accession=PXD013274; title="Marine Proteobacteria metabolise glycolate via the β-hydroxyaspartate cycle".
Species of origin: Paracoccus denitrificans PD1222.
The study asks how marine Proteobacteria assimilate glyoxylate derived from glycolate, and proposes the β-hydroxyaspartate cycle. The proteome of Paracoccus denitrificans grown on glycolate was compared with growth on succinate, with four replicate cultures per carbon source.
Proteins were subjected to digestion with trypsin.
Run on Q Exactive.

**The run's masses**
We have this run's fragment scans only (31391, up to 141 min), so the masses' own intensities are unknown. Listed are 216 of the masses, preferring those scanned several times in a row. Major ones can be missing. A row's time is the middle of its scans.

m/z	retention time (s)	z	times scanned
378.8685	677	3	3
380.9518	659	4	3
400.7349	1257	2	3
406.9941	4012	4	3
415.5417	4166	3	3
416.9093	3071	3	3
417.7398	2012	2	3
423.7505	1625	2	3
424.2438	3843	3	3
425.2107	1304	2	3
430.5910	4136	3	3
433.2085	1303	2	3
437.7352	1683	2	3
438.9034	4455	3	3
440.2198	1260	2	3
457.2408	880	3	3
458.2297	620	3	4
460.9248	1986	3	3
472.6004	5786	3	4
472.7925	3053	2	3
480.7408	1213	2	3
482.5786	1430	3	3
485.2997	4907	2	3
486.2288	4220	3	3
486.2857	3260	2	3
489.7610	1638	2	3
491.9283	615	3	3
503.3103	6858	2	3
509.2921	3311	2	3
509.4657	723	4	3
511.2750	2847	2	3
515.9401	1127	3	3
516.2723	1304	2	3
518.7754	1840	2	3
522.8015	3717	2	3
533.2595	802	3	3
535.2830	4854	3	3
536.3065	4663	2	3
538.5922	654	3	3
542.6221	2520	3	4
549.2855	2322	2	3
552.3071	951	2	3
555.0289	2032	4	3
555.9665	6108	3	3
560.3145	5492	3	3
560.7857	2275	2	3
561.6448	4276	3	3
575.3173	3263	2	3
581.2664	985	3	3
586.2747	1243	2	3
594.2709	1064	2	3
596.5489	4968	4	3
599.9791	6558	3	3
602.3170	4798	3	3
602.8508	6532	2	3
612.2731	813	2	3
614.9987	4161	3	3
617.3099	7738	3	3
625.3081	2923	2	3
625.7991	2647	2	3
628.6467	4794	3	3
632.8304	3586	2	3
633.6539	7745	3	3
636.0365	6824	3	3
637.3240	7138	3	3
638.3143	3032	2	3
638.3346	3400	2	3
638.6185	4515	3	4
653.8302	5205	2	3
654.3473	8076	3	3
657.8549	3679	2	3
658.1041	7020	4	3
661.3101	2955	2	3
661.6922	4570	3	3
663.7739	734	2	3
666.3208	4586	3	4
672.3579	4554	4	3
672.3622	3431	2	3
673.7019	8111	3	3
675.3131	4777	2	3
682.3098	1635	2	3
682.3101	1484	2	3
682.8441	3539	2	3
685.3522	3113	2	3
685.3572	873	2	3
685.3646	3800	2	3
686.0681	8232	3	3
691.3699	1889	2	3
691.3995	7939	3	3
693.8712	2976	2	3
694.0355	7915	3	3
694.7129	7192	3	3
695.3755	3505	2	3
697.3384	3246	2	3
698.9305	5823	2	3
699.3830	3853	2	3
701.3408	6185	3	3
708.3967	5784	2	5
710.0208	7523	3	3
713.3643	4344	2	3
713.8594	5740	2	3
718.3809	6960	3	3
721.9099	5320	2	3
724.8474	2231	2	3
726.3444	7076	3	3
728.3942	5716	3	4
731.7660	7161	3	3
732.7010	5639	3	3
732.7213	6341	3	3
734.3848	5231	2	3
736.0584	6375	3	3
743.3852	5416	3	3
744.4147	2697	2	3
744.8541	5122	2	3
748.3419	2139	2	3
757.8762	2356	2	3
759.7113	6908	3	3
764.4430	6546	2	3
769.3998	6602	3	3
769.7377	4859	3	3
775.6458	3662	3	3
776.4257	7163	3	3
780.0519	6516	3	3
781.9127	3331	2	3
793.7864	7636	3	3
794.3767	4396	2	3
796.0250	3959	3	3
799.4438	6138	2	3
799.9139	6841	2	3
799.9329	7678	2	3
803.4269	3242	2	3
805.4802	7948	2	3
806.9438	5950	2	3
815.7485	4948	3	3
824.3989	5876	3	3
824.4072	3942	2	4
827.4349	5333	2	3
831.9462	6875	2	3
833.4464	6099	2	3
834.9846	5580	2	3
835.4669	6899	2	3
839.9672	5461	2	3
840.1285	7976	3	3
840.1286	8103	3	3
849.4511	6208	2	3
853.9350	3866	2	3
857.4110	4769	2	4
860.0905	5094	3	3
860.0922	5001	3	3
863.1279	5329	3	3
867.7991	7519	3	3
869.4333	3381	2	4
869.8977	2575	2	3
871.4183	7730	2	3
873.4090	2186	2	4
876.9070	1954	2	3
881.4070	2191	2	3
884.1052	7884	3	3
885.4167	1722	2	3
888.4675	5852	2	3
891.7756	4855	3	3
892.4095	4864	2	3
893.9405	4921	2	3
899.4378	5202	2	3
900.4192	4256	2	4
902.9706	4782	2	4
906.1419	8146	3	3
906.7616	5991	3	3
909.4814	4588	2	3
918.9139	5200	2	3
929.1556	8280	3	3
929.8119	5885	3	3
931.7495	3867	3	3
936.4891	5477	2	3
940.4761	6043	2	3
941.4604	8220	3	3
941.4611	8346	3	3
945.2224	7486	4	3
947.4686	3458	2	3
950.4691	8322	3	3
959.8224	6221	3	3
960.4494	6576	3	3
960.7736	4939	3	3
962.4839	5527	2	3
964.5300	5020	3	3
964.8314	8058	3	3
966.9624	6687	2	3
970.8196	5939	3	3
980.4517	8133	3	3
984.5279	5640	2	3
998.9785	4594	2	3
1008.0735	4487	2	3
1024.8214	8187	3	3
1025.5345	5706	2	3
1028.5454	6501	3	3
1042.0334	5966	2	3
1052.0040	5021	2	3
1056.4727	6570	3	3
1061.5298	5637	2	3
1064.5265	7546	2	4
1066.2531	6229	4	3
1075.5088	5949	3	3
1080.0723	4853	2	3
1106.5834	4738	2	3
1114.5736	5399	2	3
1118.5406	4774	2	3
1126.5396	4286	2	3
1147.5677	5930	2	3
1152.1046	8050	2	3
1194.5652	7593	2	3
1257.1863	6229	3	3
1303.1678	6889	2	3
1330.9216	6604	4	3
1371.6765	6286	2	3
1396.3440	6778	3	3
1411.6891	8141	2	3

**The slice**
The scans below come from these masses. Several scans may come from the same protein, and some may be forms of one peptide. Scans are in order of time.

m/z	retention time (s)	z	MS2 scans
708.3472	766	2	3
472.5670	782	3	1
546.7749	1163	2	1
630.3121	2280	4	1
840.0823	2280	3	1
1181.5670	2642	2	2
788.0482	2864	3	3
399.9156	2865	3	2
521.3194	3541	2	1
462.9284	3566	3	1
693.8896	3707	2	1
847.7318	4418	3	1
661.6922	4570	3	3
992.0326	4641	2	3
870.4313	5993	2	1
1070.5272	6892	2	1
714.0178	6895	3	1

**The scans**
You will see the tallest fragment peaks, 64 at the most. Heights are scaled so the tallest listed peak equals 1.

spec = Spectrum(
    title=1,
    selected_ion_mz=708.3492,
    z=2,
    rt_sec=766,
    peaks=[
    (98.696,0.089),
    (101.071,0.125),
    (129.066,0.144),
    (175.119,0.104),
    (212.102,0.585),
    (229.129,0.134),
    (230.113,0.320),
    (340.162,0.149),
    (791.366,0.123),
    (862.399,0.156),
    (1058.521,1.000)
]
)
Assigned peaks: a2 101.071 | b2 129.066 | y1 175.119 | b3-H2O 212.102 | b3 230.113 | b4-H2O 340.162 | y8 791.366 | y9 862.399 | y11 1058.521
Top candidate: GATQPVASNDTAAGR, fairly confident

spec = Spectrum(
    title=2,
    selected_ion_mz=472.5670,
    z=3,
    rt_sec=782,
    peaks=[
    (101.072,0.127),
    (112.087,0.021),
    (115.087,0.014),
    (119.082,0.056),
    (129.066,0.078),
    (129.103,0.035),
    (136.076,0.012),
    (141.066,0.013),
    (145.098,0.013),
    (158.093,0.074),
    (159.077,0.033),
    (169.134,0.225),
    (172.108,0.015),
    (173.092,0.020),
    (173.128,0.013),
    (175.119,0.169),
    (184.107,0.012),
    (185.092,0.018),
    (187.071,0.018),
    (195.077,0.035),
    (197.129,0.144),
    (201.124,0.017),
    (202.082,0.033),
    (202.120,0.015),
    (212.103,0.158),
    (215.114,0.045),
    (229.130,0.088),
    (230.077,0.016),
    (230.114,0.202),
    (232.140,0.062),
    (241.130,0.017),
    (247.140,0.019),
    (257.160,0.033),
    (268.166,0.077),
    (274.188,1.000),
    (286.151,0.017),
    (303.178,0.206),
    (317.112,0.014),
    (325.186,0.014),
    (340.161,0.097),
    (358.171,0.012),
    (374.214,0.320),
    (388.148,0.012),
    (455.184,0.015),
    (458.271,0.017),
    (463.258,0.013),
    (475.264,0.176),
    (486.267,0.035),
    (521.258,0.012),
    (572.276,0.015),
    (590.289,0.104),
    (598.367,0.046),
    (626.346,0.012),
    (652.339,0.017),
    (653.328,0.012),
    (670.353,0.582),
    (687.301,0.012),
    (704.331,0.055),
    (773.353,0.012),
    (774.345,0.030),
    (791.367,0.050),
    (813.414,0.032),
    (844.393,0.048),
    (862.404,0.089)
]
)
Same neutral mass as scan 1, at another charge and at about the same time. The peaks in common include scan 1's b2, b3, y1, y8 and y9.
Assigned peaks: a2 101.072 | immonium R-NH3 112.087 | b2 129.066 | AS-H2O internal 141.066 | AT-CO internal 145.098 | y1-NH3 158.093 | AS internal 159.077 | PV-CO internal 169.134 | AT internal 173.092 | y1 175.119 | PV internal 197.129 | SN internal 202.082 | a3 202.120 | b3-H2O 212.103 | y2-NH3 215.114 | y5-H2O^2+ 229.130 | ND internal 230.077 | b3 230.114 | y2 232.140 | PVA internal 268.166 | y3-NH3 286.151 | y3 303.178 | SND internal 317.112 | QPV internal 325.186 | b4-H2O 340.161 | b4 358.171 | y4 374.214 | ASND internal 388.148 | y5 475.264 | y11-NH3^2+ 521.258 | y6-H2O 572.276 | y6 590.289 | y7-NH3 687.301 | y7 704.331 | y8-H2O 773.353 | y8-NH3 774.345 | y8 791.367 | y9-H2O 844.393 | y9 862.404
Top candidate: GATQPVASNDTAAGR, confident

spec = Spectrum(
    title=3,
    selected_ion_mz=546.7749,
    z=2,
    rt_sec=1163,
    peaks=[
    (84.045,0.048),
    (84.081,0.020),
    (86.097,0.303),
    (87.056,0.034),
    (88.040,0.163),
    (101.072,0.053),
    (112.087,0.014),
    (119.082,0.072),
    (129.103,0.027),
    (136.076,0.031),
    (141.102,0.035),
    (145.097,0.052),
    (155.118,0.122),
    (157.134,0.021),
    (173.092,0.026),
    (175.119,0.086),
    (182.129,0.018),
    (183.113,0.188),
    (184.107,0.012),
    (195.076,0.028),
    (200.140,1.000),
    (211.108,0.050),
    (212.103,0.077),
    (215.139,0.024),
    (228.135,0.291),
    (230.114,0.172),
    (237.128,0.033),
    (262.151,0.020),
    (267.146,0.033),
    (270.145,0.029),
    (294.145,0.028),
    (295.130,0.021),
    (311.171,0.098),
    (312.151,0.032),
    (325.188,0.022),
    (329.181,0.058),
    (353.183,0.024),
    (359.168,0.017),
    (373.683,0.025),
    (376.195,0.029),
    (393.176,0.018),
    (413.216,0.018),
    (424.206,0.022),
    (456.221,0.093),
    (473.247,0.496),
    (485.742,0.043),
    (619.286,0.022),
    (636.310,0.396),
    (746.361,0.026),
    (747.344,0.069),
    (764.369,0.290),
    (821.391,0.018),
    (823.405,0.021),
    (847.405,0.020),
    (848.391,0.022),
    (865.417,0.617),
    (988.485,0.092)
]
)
Assigned peaks: immonium Q-NH3 84.045 | immonium L/I 86.097 | a1 87.056 | immonium Q 101.072 | immonium R-NH3 112.087 | immonium Y 136.076 | y1 175.119 | PN-CO internal 184.107 | a2 200.140 | b2-NH3 211.108 | PN internal 212.103 | LT internal 215.139 | b2 228.135 | TQ internal 230.114 | y4^2+ 237.128 | y2 262.151 | b3-H2O 311.171 | b3 329.181 | y3-NH3 359.168 | y6-H2O^2+ 373.683 | y3 376.195 | TQY internal 393.176 | y7-H2O^2+ 424.206 | y4-NH3 456.221 | y4 473.247 | y5-NH3 619.286 | y5 636.310 | y6-H2O 746.361 | y6-NH3 747.344 | y6 764.369 | y7-H2O 847.405 | y7-NH3 848.391 | y7 865.417
Top candidate: NLTQYPNSR, confident

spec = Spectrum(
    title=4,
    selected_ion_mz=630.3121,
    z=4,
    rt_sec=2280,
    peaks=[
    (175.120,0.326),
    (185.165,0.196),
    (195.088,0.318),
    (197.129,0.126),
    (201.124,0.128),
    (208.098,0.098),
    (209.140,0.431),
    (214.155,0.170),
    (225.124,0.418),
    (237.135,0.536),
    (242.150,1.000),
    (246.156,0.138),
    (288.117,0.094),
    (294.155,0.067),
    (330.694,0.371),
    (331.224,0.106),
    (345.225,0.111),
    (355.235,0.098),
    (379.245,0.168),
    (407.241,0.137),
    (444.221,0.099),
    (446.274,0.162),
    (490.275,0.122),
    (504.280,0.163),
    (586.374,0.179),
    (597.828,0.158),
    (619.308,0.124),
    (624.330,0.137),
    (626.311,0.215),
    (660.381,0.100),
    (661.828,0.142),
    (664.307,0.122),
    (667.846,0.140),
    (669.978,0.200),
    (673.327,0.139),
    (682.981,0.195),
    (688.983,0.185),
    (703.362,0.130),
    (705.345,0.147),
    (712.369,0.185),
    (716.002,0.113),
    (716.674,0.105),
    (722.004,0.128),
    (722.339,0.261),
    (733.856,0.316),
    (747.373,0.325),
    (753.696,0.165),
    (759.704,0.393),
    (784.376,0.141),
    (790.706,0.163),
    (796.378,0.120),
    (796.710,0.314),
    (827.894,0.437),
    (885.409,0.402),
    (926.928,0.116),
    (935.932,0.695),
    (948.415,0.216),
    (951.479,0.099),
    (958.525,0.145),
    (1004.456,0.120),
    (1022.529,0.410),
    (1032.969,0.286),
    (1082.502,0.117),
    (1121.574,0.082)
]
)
Assigned peaks: y1 175.120 | GH internal 195.088 | LS internal 201.124 | a2 214.155 | b2-NH3 225.124 | b2 242.150 | VGH internal 294.155 | y5^2+ 330.694 | y2 331.224 | b3 355.235 | IVGH internal 407.241 | y10^2+ 626.311 | y5 660.381 | y11^2+ 661.828 | y18^3+ 669.978 | y19^3+ 688.983 | y12^2+ 705.345 | y20^3+ 722.004 | y20^3+ isotope 722.339 | y13^2+ 733.856 | y21^3+ 759.704 | y14^2+ 784.376 | y15^2+ 827.894 | y16^2+ 885.409 | y17-H2O^2+ 926.928 | y17^2+ 935.932 | y18^2+ 1004.456 | y19^2+ 1032.969 | y20^2+ 1082.502
Top candidate: IQIVGHTDSTGSAAYNQDLSERR, confident

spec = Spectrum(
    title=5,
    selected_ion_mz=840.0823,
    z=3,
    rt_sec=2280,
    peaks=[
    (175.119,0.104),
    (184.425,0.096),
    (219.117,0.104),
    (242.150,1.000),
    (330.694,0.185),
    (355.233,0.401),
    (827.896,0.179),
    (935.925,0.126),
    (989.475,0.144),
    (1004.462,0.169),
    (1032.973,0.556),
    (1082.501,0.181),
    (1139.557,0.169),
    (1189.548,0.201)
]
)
Same neutral mass as scan 4, at another charge and at about the same time. The peaks in common include that scan's b3, y1, y5^2+, y15^2+, y17^2+, y18^2+, y19^2+ and y20^2+.
Assigned peaks: y1 175.119 | b2 242.150 | y5^2+ 330.694 | b3 355.233 | y15^2+ 827.896 | y17^2+ 935.925 | y18^2+ 1004.462 | y19^2+ 1032.973 | y20^2+ 1082.501
Top candidate: IQIVGHTDSTGSAAYNQDLSERR, fairly confident

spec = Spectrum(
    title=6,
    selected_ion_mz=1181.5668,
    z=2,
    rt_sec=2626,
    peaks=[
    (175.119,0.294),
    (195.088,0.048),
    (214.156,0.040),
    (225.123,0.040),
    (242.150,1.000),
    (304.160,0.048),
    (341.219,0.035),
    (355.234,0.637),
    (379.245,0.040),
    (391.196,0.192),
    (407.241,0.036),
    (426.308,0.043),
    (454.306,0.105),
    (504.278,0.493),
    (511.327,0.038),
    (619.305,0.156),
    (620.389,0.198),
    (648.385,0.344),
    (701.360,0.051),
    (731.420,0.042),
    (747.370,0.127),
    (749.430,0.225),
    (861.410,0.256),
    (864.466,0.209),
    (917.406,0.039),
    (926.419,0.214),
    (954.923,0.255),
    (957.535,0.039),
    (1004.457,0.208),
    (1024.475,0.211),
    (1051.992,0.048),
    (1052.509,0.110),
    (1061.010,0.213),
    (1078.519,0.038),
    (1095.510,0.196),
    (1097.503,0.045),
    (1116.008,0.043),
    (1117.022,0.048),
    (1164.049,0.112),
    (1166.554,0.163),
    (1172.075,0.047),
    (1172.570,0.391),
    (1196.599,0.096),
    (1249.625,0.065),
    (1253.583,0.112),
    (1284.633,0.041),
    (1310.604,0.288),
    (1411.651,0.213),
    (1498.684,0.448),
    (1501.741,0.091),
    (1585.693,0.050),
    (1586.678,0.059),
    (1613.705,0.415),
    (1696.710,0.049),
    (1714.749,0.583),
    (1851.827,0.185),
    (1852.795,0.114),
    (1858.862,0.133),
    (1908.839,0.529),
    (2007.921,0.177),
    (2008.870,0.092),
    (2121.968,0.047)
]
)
Against scan 4, the neutral mass is about 156.10 Da lighter. Recurring here: that scan's b2, b3 and y1. Shifted by that mass, divided by the ion's charge: scan 4's y5 to 504.278 (y4 here), y18^2+ to 926.419 (y17^2+ here), y19^2+ to 954.923 (y18^2+ here), y20^2+ to 1004.457 (y19^2+ here).
Assigned peaks: y1 175.119 | GH internal 195.088 | a2 214.156 | b2-NH3 225.123 | b2 242.150 | y2 304.160 | QIV internal 341.219 | b3 355.234 | y3 391.196 | IVGH internal 407.241 | a4 426.308 | b4 454.306 | y4 504.278 | b5 511.327 | y5 619.305 | a6 620.389 | b6 648.385 | b7-H2O 731.420 | y6 747.370 | b7 749.430 | y7 861.410 | b8 864.466 | y17-H2O^2+ 917.406 | y17^2+ 926.419 | y18^2+ 954.923 | y19^2+ 1004.457 | y8 1024.475 | y20-H2O^2+ 1051.992 | y20^2+ 1061.010 | y9 1095.510 | y21-H2O^2+ 1116.008 | y10 1166.554 | p-H2O^2+ 1172.570 | b12 1196.599 | b13-H2O 1249.625 | y11 1253.583 | y12 1310.604 | y13 1411.651 | y14 1498.684 | b15 1501.741 | y15 1613.705 | y16 1714.749 | y17 1851.827 | b18 1858.862 | y18 1908.839 | y19 2007.921
Top candidate: IQIVGHTDSTGSAAYNQDLSER, confident

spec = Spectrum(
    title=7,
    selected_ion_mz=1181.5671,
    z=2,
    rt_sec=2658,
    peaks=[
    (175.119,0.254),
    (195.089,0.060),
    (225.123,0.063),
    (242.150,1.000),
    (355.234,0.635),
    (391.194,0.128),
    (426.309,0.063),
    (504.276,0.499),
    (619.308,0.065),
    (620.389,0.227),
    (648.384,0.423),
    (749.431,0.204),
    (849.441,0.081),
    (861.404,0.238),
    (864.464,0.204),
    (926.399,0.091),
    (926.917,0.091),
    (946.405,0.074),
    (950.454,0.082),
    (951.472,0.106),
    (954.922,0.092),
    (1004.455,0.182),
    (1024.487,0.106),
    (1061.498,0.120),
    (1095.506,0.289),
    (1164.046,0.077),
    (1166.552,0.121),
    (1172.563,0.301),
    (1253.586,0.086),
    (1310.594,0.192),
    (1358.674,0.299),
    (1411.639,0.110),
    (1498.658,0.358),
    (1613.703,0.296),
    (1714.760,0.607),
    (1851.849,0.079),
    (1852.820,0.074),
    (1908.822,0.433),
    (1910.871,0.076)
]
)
Same precursor as scan 6. Shared peaks include scan 6's y13, y14, y15, y16, y17^2+, y18, y18^2+ and y19^2+.
Assigned peaks: y1 175.119 | GH internal 195.089 | b2-NH3 225.123 | b2 242.150 | b3 355.234 | y3 391.194 | y4 504.276 | y5 619.308 | a6 620.389 | b6 648.384 | b7 749.431 | y7 861.404 | b8 864.464 | y17^2+ 926.399 | y18-NH3^2+ 946.405 | b9 951.472 | y18^2+ 954.922 | y19^2+ 1004.455 | y8 1024.487 | y9 1095.506 | y10 1166.552 | p-H2O^2+ 1172.563 | y11 1253.586 | y12 1310.594 | y13 1411.639 | y14 1498.658 | y15 1613.703 | y16 1714.760 | y18 1908.822
Top candidate: IQIVGHTDSTGSAAYNQDLSER, confident

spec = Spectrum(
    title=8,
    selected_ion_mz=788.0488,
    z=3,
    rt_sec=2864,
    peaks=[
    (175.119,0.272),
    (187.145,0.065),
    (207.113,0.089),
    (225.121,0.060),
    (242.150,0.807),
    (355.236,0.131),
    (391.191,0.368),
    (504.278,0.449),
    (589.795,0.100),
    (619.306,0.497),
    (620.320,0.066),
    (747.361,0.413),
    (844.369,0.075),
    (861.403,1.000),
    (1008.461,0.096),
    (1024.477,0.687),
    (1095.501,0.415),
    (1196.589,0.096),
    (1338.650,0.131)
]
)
The same neutral mass as scan 7, at another charge, but 3 min later. Recurring here: that scan's b3, y1, y3, y4, y5, y7, y8 and y9.
Assigned peaks: y1 175.119 | b2-NH3 225.121 | b2 242.150 | b3 355.236 | y3 391.191 | y4 504.278 | b12-H2O^2+ 589.795 | y5 619.306 | y6 747.361 | y7-NH3 844.369 | y7 861.403 | y8 1024.477 | y9 1095.501 | b12 1196.589 | b14 1338.650
Top candidate: IQIVGHTDSTGSAAYNQDLSER, confident

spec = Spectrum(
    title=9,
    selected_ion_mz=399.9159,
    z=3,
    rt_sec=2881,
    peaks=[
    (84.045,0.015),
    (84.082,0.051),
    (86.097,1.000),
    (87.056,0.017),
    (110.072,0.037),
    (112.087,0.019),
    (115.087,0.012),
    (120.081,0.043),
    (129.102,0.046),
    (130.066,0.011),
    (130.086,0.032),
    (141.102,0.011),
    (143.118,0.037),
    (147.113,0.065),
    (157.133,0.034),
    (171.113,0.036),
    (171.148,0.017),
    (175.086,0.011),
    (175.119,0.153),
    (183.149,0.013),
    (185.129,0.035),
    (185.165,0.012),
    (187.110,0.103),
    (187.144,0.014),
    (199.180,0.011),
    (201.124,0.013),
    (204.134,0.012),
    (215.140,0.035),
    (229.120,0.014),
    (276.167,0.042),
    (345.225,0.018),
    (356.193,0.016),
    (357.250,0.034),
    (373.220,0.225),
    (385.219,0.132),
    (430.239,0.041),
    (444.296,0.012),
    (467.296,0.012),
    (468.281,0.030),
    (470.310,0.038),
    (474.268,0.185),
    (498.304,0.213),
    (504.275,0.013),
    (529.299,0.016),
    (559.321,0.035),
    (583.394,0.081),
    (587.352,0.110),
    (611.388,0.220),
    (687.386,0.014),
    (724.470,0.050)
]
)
Assigned peaks: immonium E-H2O 84.045 | immonium L/I 86.097 | immonium R-NH3 112.087 | b2-NH3^2+ 120.081 | y1 175.119 | IT-CO internal 187.144 | VE-CO internal 201.124 | IT internal 215.140 | VE internal 229.120 | y2 276.167 | y3-NH3 356.193 | y3 373.220 | b3 385.219 | a4 470.310 | y4 474.268 | b4 498.304 | a5 583.394 | y5 587.352 | b5 611.388 | b6 724.470
Top candidate: RVEILITPTR, confident

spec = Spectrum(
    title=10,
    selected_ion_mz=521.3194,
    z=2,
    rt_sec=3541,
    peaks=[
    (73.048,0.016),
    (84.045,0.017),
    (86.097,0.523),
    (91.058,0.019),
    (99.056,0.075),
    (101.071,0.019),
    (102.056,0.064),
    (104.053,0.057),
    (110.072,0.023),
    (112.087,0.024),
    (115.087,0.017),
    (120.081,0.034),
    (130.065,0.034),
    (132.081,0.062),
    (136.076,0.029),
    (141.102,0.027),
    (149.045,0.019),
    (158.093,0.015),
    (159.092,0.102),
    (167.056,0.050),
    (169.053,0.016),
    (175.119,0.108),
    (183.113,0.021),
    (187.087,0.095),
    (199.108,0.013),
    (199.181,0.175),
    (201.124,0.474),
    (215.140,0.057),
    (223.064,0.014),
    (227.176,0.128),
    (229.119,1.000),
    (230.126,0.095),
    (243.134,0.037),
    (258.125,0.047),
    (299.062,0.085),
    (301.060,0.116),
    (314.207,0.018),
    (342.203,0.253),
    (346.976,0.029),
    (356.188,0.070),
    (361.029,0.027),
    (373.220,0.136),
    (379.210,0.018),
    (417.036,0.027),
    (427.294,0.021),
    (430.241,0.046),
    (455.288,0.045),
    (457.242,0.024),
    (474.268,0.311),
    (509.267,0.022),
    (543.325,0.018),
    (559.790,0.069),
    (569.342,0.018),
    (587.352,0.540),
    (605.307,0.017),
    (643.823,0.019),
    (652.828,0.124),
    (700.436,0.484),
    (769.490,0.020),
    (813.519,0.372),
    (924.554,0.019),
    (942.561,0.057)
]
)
Against scan 9, the neutral mass is about 156.10 Da lighter. Shared peaks include scan 9's y1, y3, y4 and y5. Shifted by that mass: that scan's b3 to 229.119 (b2 here), b4 to 342.203 (b3 here), b5 to 455.288 (b4 here).
Assigned peaks: immonium E-H2O 84.045 | immonium L/I 86.097 | immonium E 102.056 | immonium R-NH3 112.087 | y1-NH3 158.093 | y1 175.119 | TP internal 199.108 | IL-CO internal 199.181 | a2 201.124 | IT internal 215.140 | IL internal 227.176 | b2 229.119 | EI internal 243.134 | a3 314.207 | b3 342.203 | y3 373.220 | a4 427.294 | b4 455.288 | y4-NH3 457.242 | y4 474.268 | y5-H2O 569.342 | y5 587.352 | y6 700.436 | y7 813.519 | y8-H2O 924.554 | y8 942.561
Top candidate: VEILITPTR, confident

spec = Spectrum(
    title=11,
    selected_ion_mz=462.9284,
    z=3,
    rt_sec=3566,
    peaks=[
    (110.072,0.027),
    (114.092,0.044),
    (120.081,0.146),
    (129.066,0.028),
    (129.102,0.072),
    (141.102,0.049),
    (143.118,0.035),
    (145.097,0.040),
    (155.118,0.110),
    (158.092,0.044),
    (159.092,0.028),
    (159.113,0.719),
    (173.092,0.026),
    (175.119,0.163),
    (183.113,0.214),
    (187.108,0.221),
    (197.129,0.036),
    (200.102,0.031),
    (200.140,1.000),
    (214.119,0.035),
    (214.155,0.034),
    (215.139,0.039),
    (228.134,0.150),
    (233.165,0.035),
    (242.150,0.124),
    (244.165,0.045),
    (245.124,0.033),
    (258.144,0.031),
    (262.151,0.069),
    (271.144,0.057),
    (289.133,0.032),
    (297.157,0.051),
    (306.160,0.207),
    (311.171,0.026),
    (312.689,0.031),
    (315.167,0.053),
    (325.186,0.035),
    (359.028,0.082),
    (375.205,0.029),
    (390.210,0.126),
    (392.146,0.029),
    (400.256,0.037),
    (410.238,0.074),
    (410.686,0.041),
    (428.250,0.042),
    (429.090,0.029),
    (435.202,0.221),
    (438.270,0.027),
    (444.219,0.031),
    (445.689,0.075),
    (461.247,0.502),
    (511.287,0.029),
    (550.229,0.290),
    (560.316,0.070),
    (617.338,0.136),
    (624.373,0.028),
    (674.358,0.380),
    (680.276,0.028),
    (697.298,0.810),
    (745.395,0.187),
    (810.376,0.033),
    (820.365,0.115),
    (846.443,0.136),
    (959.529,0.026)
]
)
Assigned peaks: AG internal 129.066 | TA-CO internal 145.097 | y1-NH3 158.092 | a2 159.113 | TA internal 173.092 | y1 175.119 | b2 187.108 | LT-H2O internal 197.129 | AQ internal 200.102 | GGV internal 214.119 | LT internal 215.139 | VAG internal 228.134 | AGI internal 242.150 | y2-NH3 245.124 | b3 258.144 | y2 262.151 | b4-H2O 297.157 | b4 315.167 | y3 390.210 | a5 400.256 | b5-H2O 410.238 | b5 428.250 | y4-NH3 444.219 | y4 461.247 | y5 560.316 | y6 617.338 | b7-H2O 624.373 | y7 674.358 | y8 745.395 | y9 846.443 | y10 959.529
Top candidate: SVAGILTAGGVAQSR, confident

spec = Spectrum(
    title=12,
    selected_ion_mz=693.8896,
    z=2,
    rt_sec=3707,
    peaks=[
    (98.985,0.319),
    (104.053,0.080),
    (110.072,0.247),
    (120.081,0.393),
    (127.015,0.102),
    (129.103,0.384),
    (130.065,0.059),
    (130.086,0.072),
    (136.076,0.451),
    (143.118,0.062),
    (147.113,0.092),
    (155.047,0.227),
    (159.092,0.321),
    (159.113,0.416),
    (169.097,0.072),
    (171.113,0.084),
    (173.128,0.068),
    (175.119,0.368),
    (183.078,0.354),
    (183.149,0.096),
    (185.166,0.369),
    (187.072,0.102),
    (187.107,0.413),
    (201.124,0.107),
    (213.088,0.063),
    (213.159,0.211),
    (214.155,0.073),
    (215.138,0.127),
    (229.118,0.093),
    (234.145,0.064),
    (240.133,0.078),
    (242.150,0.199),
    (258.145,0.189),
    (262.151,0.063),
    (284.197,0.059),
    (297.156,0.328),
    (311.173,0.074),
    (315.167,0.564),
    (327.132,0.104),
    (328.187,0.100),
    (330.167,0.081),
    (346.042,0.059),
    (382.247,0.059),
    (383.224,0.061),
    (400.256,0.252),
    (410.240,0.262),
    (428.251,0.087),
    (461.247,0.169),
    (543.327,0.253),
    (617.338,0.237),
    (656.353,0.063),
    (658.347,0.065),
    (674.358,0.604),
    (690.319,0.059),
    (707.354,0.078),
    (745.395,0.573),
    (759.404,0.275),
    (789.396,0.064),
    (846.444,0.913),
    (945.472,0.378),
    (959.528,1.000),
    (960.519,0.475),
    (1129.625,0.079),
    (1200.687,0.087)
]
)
The same neutral mass as scan 11, in a different charge state, but 2 min later. Shared peaks include scan 11's y1, y2, y4, y6, y7, y8, y9 and y10.
Assigned peaks: VA-CO internal 143.118 | a2 159.113 | b2-H2O 169.097 | VA internal 171.113 | y1 175.119 | b2 187.107 | LT internal 215.138 | b3-H2O 240.133 | AGI internal 242.150 | b3 258.145 | y2 262.151 | GIL internal 284.197 | b4-H2O 297.156 | b4 315.167 | a5 400.256 | b5-H2O 410.240 | b5 428.251 | y4 461.247 | y6 617.338 | y7-H2O 656.353 | y7 674.358 | y8 745.395 | y9 846.444 | y10 959.528 | y12 1129.625
Top candidate: SVAGILTAGGVAQSR, confident

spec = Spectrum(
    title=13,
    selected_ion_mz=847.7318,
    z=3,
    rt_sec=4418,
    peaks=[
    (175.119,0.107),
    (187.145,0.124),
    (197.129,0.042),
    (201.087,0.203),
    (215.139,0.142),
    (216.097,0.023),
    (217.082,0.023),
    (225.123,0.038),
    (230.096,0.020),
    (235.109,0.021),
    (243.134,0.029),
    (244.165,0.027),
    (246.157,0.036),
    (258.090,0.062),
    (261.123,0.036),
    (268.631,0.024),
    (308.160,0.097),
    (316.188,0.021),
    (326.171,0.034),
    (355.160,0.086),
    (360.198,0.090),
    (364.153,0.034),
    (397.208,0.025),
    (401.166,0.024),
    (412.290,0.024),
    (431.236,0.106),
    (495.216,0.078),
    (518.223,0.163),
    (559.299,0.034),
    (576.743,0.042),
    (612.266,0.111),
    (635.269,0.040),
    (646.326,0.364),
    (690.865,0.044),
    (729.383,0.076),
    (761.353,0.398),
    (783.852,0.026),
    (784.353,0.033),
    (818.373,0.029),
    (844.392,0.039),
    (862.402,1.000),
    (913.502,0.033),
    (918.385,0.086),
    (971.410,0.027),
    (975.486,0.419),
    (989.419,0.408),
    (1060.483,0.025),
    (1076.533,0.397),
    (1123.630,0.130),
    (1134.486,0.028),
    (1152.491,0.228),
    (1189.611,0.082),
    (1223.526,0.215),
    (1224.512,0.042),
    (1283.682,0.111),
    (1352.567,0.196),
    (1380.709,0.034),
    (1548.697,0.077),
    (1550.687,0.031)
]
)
Assigned peaks: y1 175.119 | LT-CO internal 187.145 | LT-H2O internal 197.129 | AE internal 201.087 | LT internal 215.139 | SQ internal 216.097 | TD internal 217.082 | EL-H2O internal 225.123 | AY internal 235.109 | EL internal 243.134 | y2 246.157 | b2 261.123 | TIT internal 316.188 | PAAD internal 355.160 | y3 360.198 | YAE internal 364.153 | DPTS internal 401.166 | y4 431.236 | b5 518.223 | y5 559.299 | PTSDAY internal 635.269 | y6 646.326 | y7 761.353 | y8-H2O 844.392 | y8 862.402 | b9 918.385 | b10-H2O 971.410 | y9 975.486 | b10 989.419 | y10 1076.533 | b11-H2O 1134.486 | b11 1152.491 | y11 1189.611 | b12 1223.526 | b13 1352.567 | b15-H2O 1548.697
Top candidate: YPAADPTSDAYAELTITDSQANAR, fairly confident

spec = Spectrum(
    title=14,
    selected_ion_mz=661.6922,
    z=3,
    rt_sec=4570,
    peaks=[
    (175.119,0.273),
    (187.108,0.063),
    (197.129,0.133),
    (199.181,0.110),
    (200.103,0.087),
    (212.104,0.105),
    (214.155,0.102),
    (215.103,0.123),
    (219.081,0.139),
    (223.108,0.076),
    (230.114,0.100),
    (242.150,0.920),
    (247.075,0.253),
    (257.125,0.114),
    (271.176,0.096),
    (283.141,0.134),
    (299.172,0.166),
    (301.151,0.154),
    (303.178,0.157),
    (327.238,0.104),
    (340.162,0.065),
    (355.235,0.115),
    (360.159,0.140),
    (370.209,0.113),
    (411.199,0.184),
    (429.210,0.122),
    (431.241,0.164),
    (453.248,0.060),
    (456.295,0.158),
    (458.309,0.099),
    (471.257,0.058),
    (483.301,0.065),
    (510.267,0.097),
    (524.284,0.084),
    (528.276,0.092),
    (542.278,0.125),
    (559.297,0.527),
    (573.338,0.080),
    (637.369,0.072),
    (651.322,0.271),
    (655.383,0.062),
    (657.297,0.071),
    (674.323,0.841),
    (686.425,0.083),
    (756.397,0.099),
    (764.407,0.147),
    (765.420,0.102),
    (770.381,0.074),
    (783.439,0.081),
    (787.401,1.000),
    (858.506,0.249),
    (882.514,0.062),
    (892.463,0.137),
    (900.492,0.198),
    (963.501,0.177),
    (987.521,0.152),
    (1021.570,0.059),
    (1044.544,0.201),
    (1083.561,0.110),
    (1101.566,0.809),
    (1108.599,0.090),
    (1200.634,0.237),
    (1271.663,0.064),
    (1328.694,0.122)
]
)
Assigned peaks: y1 175.119 | AGA internal 200.103 | GAT-H2O internal 212.104 | a3 214.155 | GAT internal 230.114 | b3 242.150 | QQ internal 257.125 | AGAV internal 299.172 | GATA internal 301.151 | y2 303.178 | a4 327.238 | b4 355.235 | y3 431.241 | y4 559.297 | b8-H2O 637.369 | b8 655.383 | y5-NH3 657.297 | y5 674.323 | b10-H2O 765.420 | y6-NH3 770.381 | b10 783.439 | y6 787.401 | b11 882.514 | y7 900.492 | y8 987.521 | y9 1044.544 | y10 1101.566 | y11 1200.634 | y12 1271.663 | y13 1328.694
Top candidate: GAIIGATAGAVGGSILDQQQR, confident

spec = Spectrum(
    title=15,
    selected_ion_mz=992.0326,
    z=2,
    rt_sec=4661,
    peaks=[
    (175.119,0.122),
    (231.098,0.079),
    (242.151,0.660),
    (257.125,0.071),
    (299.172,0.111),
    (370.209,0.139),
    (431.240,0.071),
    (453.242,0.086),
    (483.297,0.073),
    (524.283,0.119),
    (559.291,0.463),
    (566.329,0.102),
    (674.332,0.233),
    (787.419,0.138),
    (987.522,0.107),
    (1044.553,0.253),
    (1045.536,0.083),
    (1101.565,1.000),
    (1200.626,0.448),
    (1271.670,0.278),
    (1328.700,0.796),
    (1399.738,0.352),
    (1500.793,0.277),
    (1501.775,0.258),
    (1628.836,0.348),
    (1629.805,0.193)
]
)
Same neutral mass as scan 14, in a different charge state, but 2 min later. The peaks in common include scan 14's y5, y6, y8, y9, y10, y11, y12 and y13.
Assigned peaks: y1 175.119 | b3 242.151 | QQ internal 257.125 | AGAV internal 299.172 | y3 431.240 | b6 483.297 | y4 559.291 | b7-H2O 566.329 | y5 674.332 | y6 787.419 | y8 987.522 | y9 1044.553 | y10 1101.565 | y11 1200.626 | y12 1271.670 | y13 1328.700 | y14 1399.738 | y15 1500.793 | y17 1628.836
Top candidate: GAIIGATAGAVGGSILDQQQR, confident

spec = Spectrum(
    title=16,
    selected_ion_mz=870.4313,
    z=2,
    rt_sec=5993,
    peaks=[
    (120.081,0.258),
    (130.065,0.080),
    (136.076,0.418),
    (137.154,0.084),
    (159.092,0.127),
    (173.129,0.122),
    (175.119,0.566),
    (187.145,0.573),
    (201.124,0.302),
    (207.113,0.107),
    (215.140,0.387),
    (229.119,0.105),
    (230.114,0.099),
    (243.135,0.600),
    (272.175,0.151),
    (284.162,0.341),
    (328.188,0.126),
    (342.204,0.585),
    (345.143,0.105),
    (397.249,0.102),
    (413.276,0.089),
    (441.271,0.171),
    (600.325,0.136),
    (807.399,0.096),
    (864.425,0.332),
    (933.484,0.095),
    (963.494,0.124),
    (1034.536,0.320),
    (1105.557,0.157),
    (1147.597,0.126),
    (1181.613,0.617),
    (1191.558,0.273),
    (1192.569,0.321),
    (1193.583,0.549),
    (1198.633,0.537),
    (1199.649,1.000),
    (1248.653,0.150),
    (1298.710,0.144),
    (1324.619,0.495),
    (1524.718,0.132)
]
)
Assigned peaks: immonium F 120.081 | y1 175.119 | b2 230.114 | b3 345.143 | y7 807.399 | y8 864.425 | b9 933.484 | y9 963.494 | y10 1034.536 | y11 1147.597 | y12 1248.653
Top candidate: TQDFTLAVGEVAEFGR, confident

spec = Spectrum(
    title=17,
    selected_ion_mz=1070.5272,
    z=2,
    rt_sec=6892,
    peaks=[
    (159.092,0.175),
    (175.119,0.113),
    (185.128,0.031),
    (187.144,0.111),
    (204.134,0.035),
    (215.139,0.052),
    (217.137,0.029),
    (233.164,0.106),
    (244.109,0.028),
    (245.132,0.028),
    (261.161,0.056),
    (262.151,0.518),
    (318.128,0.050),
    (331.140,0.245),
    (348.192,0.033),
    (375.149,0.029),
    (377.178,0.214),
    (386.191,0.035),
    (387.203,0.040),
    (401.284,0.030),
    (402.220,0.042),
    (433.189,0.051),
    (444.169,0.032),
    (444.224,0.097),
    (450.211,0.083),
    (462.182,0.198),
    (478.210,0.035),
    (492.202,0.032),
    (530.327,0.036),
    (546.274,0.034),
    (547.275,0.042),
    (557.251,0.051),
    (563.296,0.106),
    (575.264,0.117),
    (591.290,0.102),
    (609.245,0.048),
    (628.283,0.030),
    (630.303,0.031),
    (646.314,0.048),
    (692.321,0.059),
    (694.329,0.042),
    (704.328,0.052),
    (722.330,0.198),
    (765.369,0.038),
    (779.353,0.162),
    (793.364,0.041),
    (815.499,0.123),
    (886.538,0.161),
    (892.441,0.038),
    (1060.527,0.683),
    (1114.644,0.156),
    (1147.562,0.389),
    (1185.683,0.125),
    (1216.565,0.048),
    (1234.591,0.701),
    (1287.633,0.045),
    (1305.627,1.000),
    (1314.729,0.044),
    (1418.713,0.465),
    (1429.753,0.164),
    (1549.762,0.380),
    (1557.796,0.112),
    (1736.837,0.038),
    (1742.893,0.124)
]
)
Assigned peaks: immonium W 159.092 | y1 175.119 | IA internal 185.128 | MI-CO internal 217.137 | a2 233.164 | GW internal 244.109 | MI internal 245.132 | b2 261.161 | y2 262.151 | WM internal 318.128 | SGW internal 331.140 | b3 348.192 | GWM internal 375.149 | y3 377.178 | b4-H2O 387.203 | SGWM internal 462.182 | FSGW internal 478.210 | y4 492.202 | a5 563.296 | b5 591.290 | y6 692.321 | b6-H2O 704.328 | b6 722.330 | y7 779.353 | y8 892.441 | y10 1060.527 | y11 1147.562 | y12 1234.591 | y13 1305.627 | y14 1418.713 | y15 1549.762
Top candidate: LFSGWMIASSPALSSLDDSR, confident

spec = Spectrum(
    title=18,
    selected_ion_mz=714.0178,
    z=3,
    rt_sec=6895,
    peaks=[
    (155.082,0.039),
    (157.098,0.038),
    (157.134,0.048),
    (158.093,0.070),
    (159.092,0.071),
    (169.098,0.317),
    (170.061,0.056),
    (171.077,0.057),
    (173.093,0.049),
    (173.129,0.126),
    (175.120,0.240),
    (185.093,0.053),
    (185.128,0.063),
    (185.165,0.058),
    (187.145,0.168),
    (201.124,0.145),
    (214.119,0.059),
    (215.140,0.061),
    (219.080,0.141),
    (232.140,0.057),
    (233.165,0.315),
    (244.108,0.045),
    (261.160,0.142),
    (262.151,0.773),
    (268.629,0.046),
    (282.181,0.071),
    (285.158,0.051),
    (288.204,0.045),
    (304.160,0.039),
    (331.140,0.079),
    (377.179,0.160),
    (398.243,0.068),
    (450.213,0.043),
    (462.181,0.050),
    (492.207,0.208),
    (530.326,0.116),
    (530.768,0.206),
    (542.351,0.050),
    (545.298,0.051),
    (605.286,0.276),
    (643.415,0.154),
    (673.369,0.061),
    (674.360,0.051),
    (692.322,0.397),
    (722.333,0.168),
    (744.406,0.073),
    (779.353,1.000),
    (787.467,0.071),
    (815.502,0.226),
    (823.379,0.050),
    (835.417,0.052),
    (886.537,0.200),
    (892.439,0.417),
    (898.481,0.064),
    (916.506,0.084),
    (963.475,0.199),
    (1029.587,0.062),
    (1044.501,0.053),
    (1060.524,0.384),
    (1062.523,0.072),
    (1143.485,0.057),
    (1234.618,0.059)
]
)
The same neutral mass as scan 17, in a different charge state and at about the same time. The peaks in common include scan 17's y1, y2, y3, y4, y6, y7, y8 and y10.
Assigned peaks: SP-CO internal 157.098 | IA-CO internal 157.134 | y1-NH3 158.093 | immonium W 159.092 | PA internal 169.098 | LS-CO internal 173.129 | y1 175.120 | SP internal 185.093 | IA internal 185.128 | LS internal 201.124 | a2 233.165 | GW internal 244.108 | b2 261.160 | y2 262.151 | PAL internal 282.181 | SGW internal 331.140 | y3 377.179 | SGWM internal 462.181 | y4 492.207 | y10^2+ 530.768 | y5 605.286 | y6 692.322 | b6 722.333 | y7 779.353 | b7 835.417 | y8 892.439 | y9 963.475 | y10 1060.524
Top candidate: LFSGWMIASSPALSSLDDSR, confident
Looks chimeric with: TIGQGQQDEADLATALEILR, charge 3, m/z 714.71; its peaks: b2 215.140 | y2 288.204 | y5 643.415 | y7 815.502 | y8 886.537 | b11 1143.485

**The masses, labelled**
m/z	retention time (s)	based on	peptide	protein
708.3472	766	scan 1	GATQPVASNDTAAGR	OmpA/MotB domain protein (A1B615)
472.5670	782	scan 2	GATQPVASNDTAAGR	OmpA/MotB domain protein (A1B615)
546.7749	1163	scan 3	NLTQYPNSR	OmpA/MotB domain protein (A1B615)
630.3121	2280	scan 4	IQIVGHTDSTGSAAYNQDLSERR	OmpA/MotB domain protein (A1B615)
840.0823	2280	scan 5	IQIVGHTDSTGSAAYNQDLSERR	OmpA/MotB domain protein (A1B615)
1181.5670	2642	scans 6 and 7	IQIVGHTDSTGSAAYNQDLSER	OmpA/MotB domain protein (A1B615)
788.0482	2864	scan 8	IQIVGHTDSTGSAAYNQDLSER	OmpA/MotB domain protein (A1B615)
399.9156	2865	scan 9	RVEILITPTR	OmpA/MotB domain protein (A1B615)
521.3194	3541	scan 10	VEILITPTR	OmpA/MotB domain protein (A1B615)
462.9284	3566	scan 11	SVAGILTAGGVAQSR	OmpA/MotB domain protein (A1B615)
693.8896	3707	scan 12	SVAGILTAGGVAQSR	OmpA/MotB domain protein (A1B615)
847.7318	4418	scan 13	YPAADPTSDAYAELTITDSQANAR	DUF2155 domain-containing protein (A1B1I0)
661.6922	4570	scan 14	GAIIGATAGAVGGSILDQQQR	OmpA/MotB domain protein (A1B615)
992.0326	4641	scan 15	GAIIGATAGAVGGSILDQQQR	OmpA/MotB domain protein (A1B615)
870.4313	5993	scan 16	TQDFTLAVGEVAEFGR	DUF2155 domain-containing protein (A1B1I0)
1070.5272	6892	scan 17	LFSGWMIASSPALSSLDDSR	DUF2155 domain-containing protein (A1B1I0)
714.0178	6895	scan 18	LFSGWMIASSPALSSLDDSR	DUF2155 domain-containing protein (A1B1I0)

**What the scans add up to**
- Scans 1, 2, 3, 4, 5, 6, 7, 8, 9, 10, 11, 12, 14 and 15: 8 peptides of OmpA/MotB domain protein (Pden_2875, A1B615). These scans cover residues 61-81, 132-163, 166-180, 187-201 and 206-215 of its 215 residues.
- Scans 13, 16, 17 and 18: 3 peptides of DUF2155 domain-containing protein (Pden_1269, A1B1I0). These scans cover residues 84-99 and 109-152 of its 163 residues.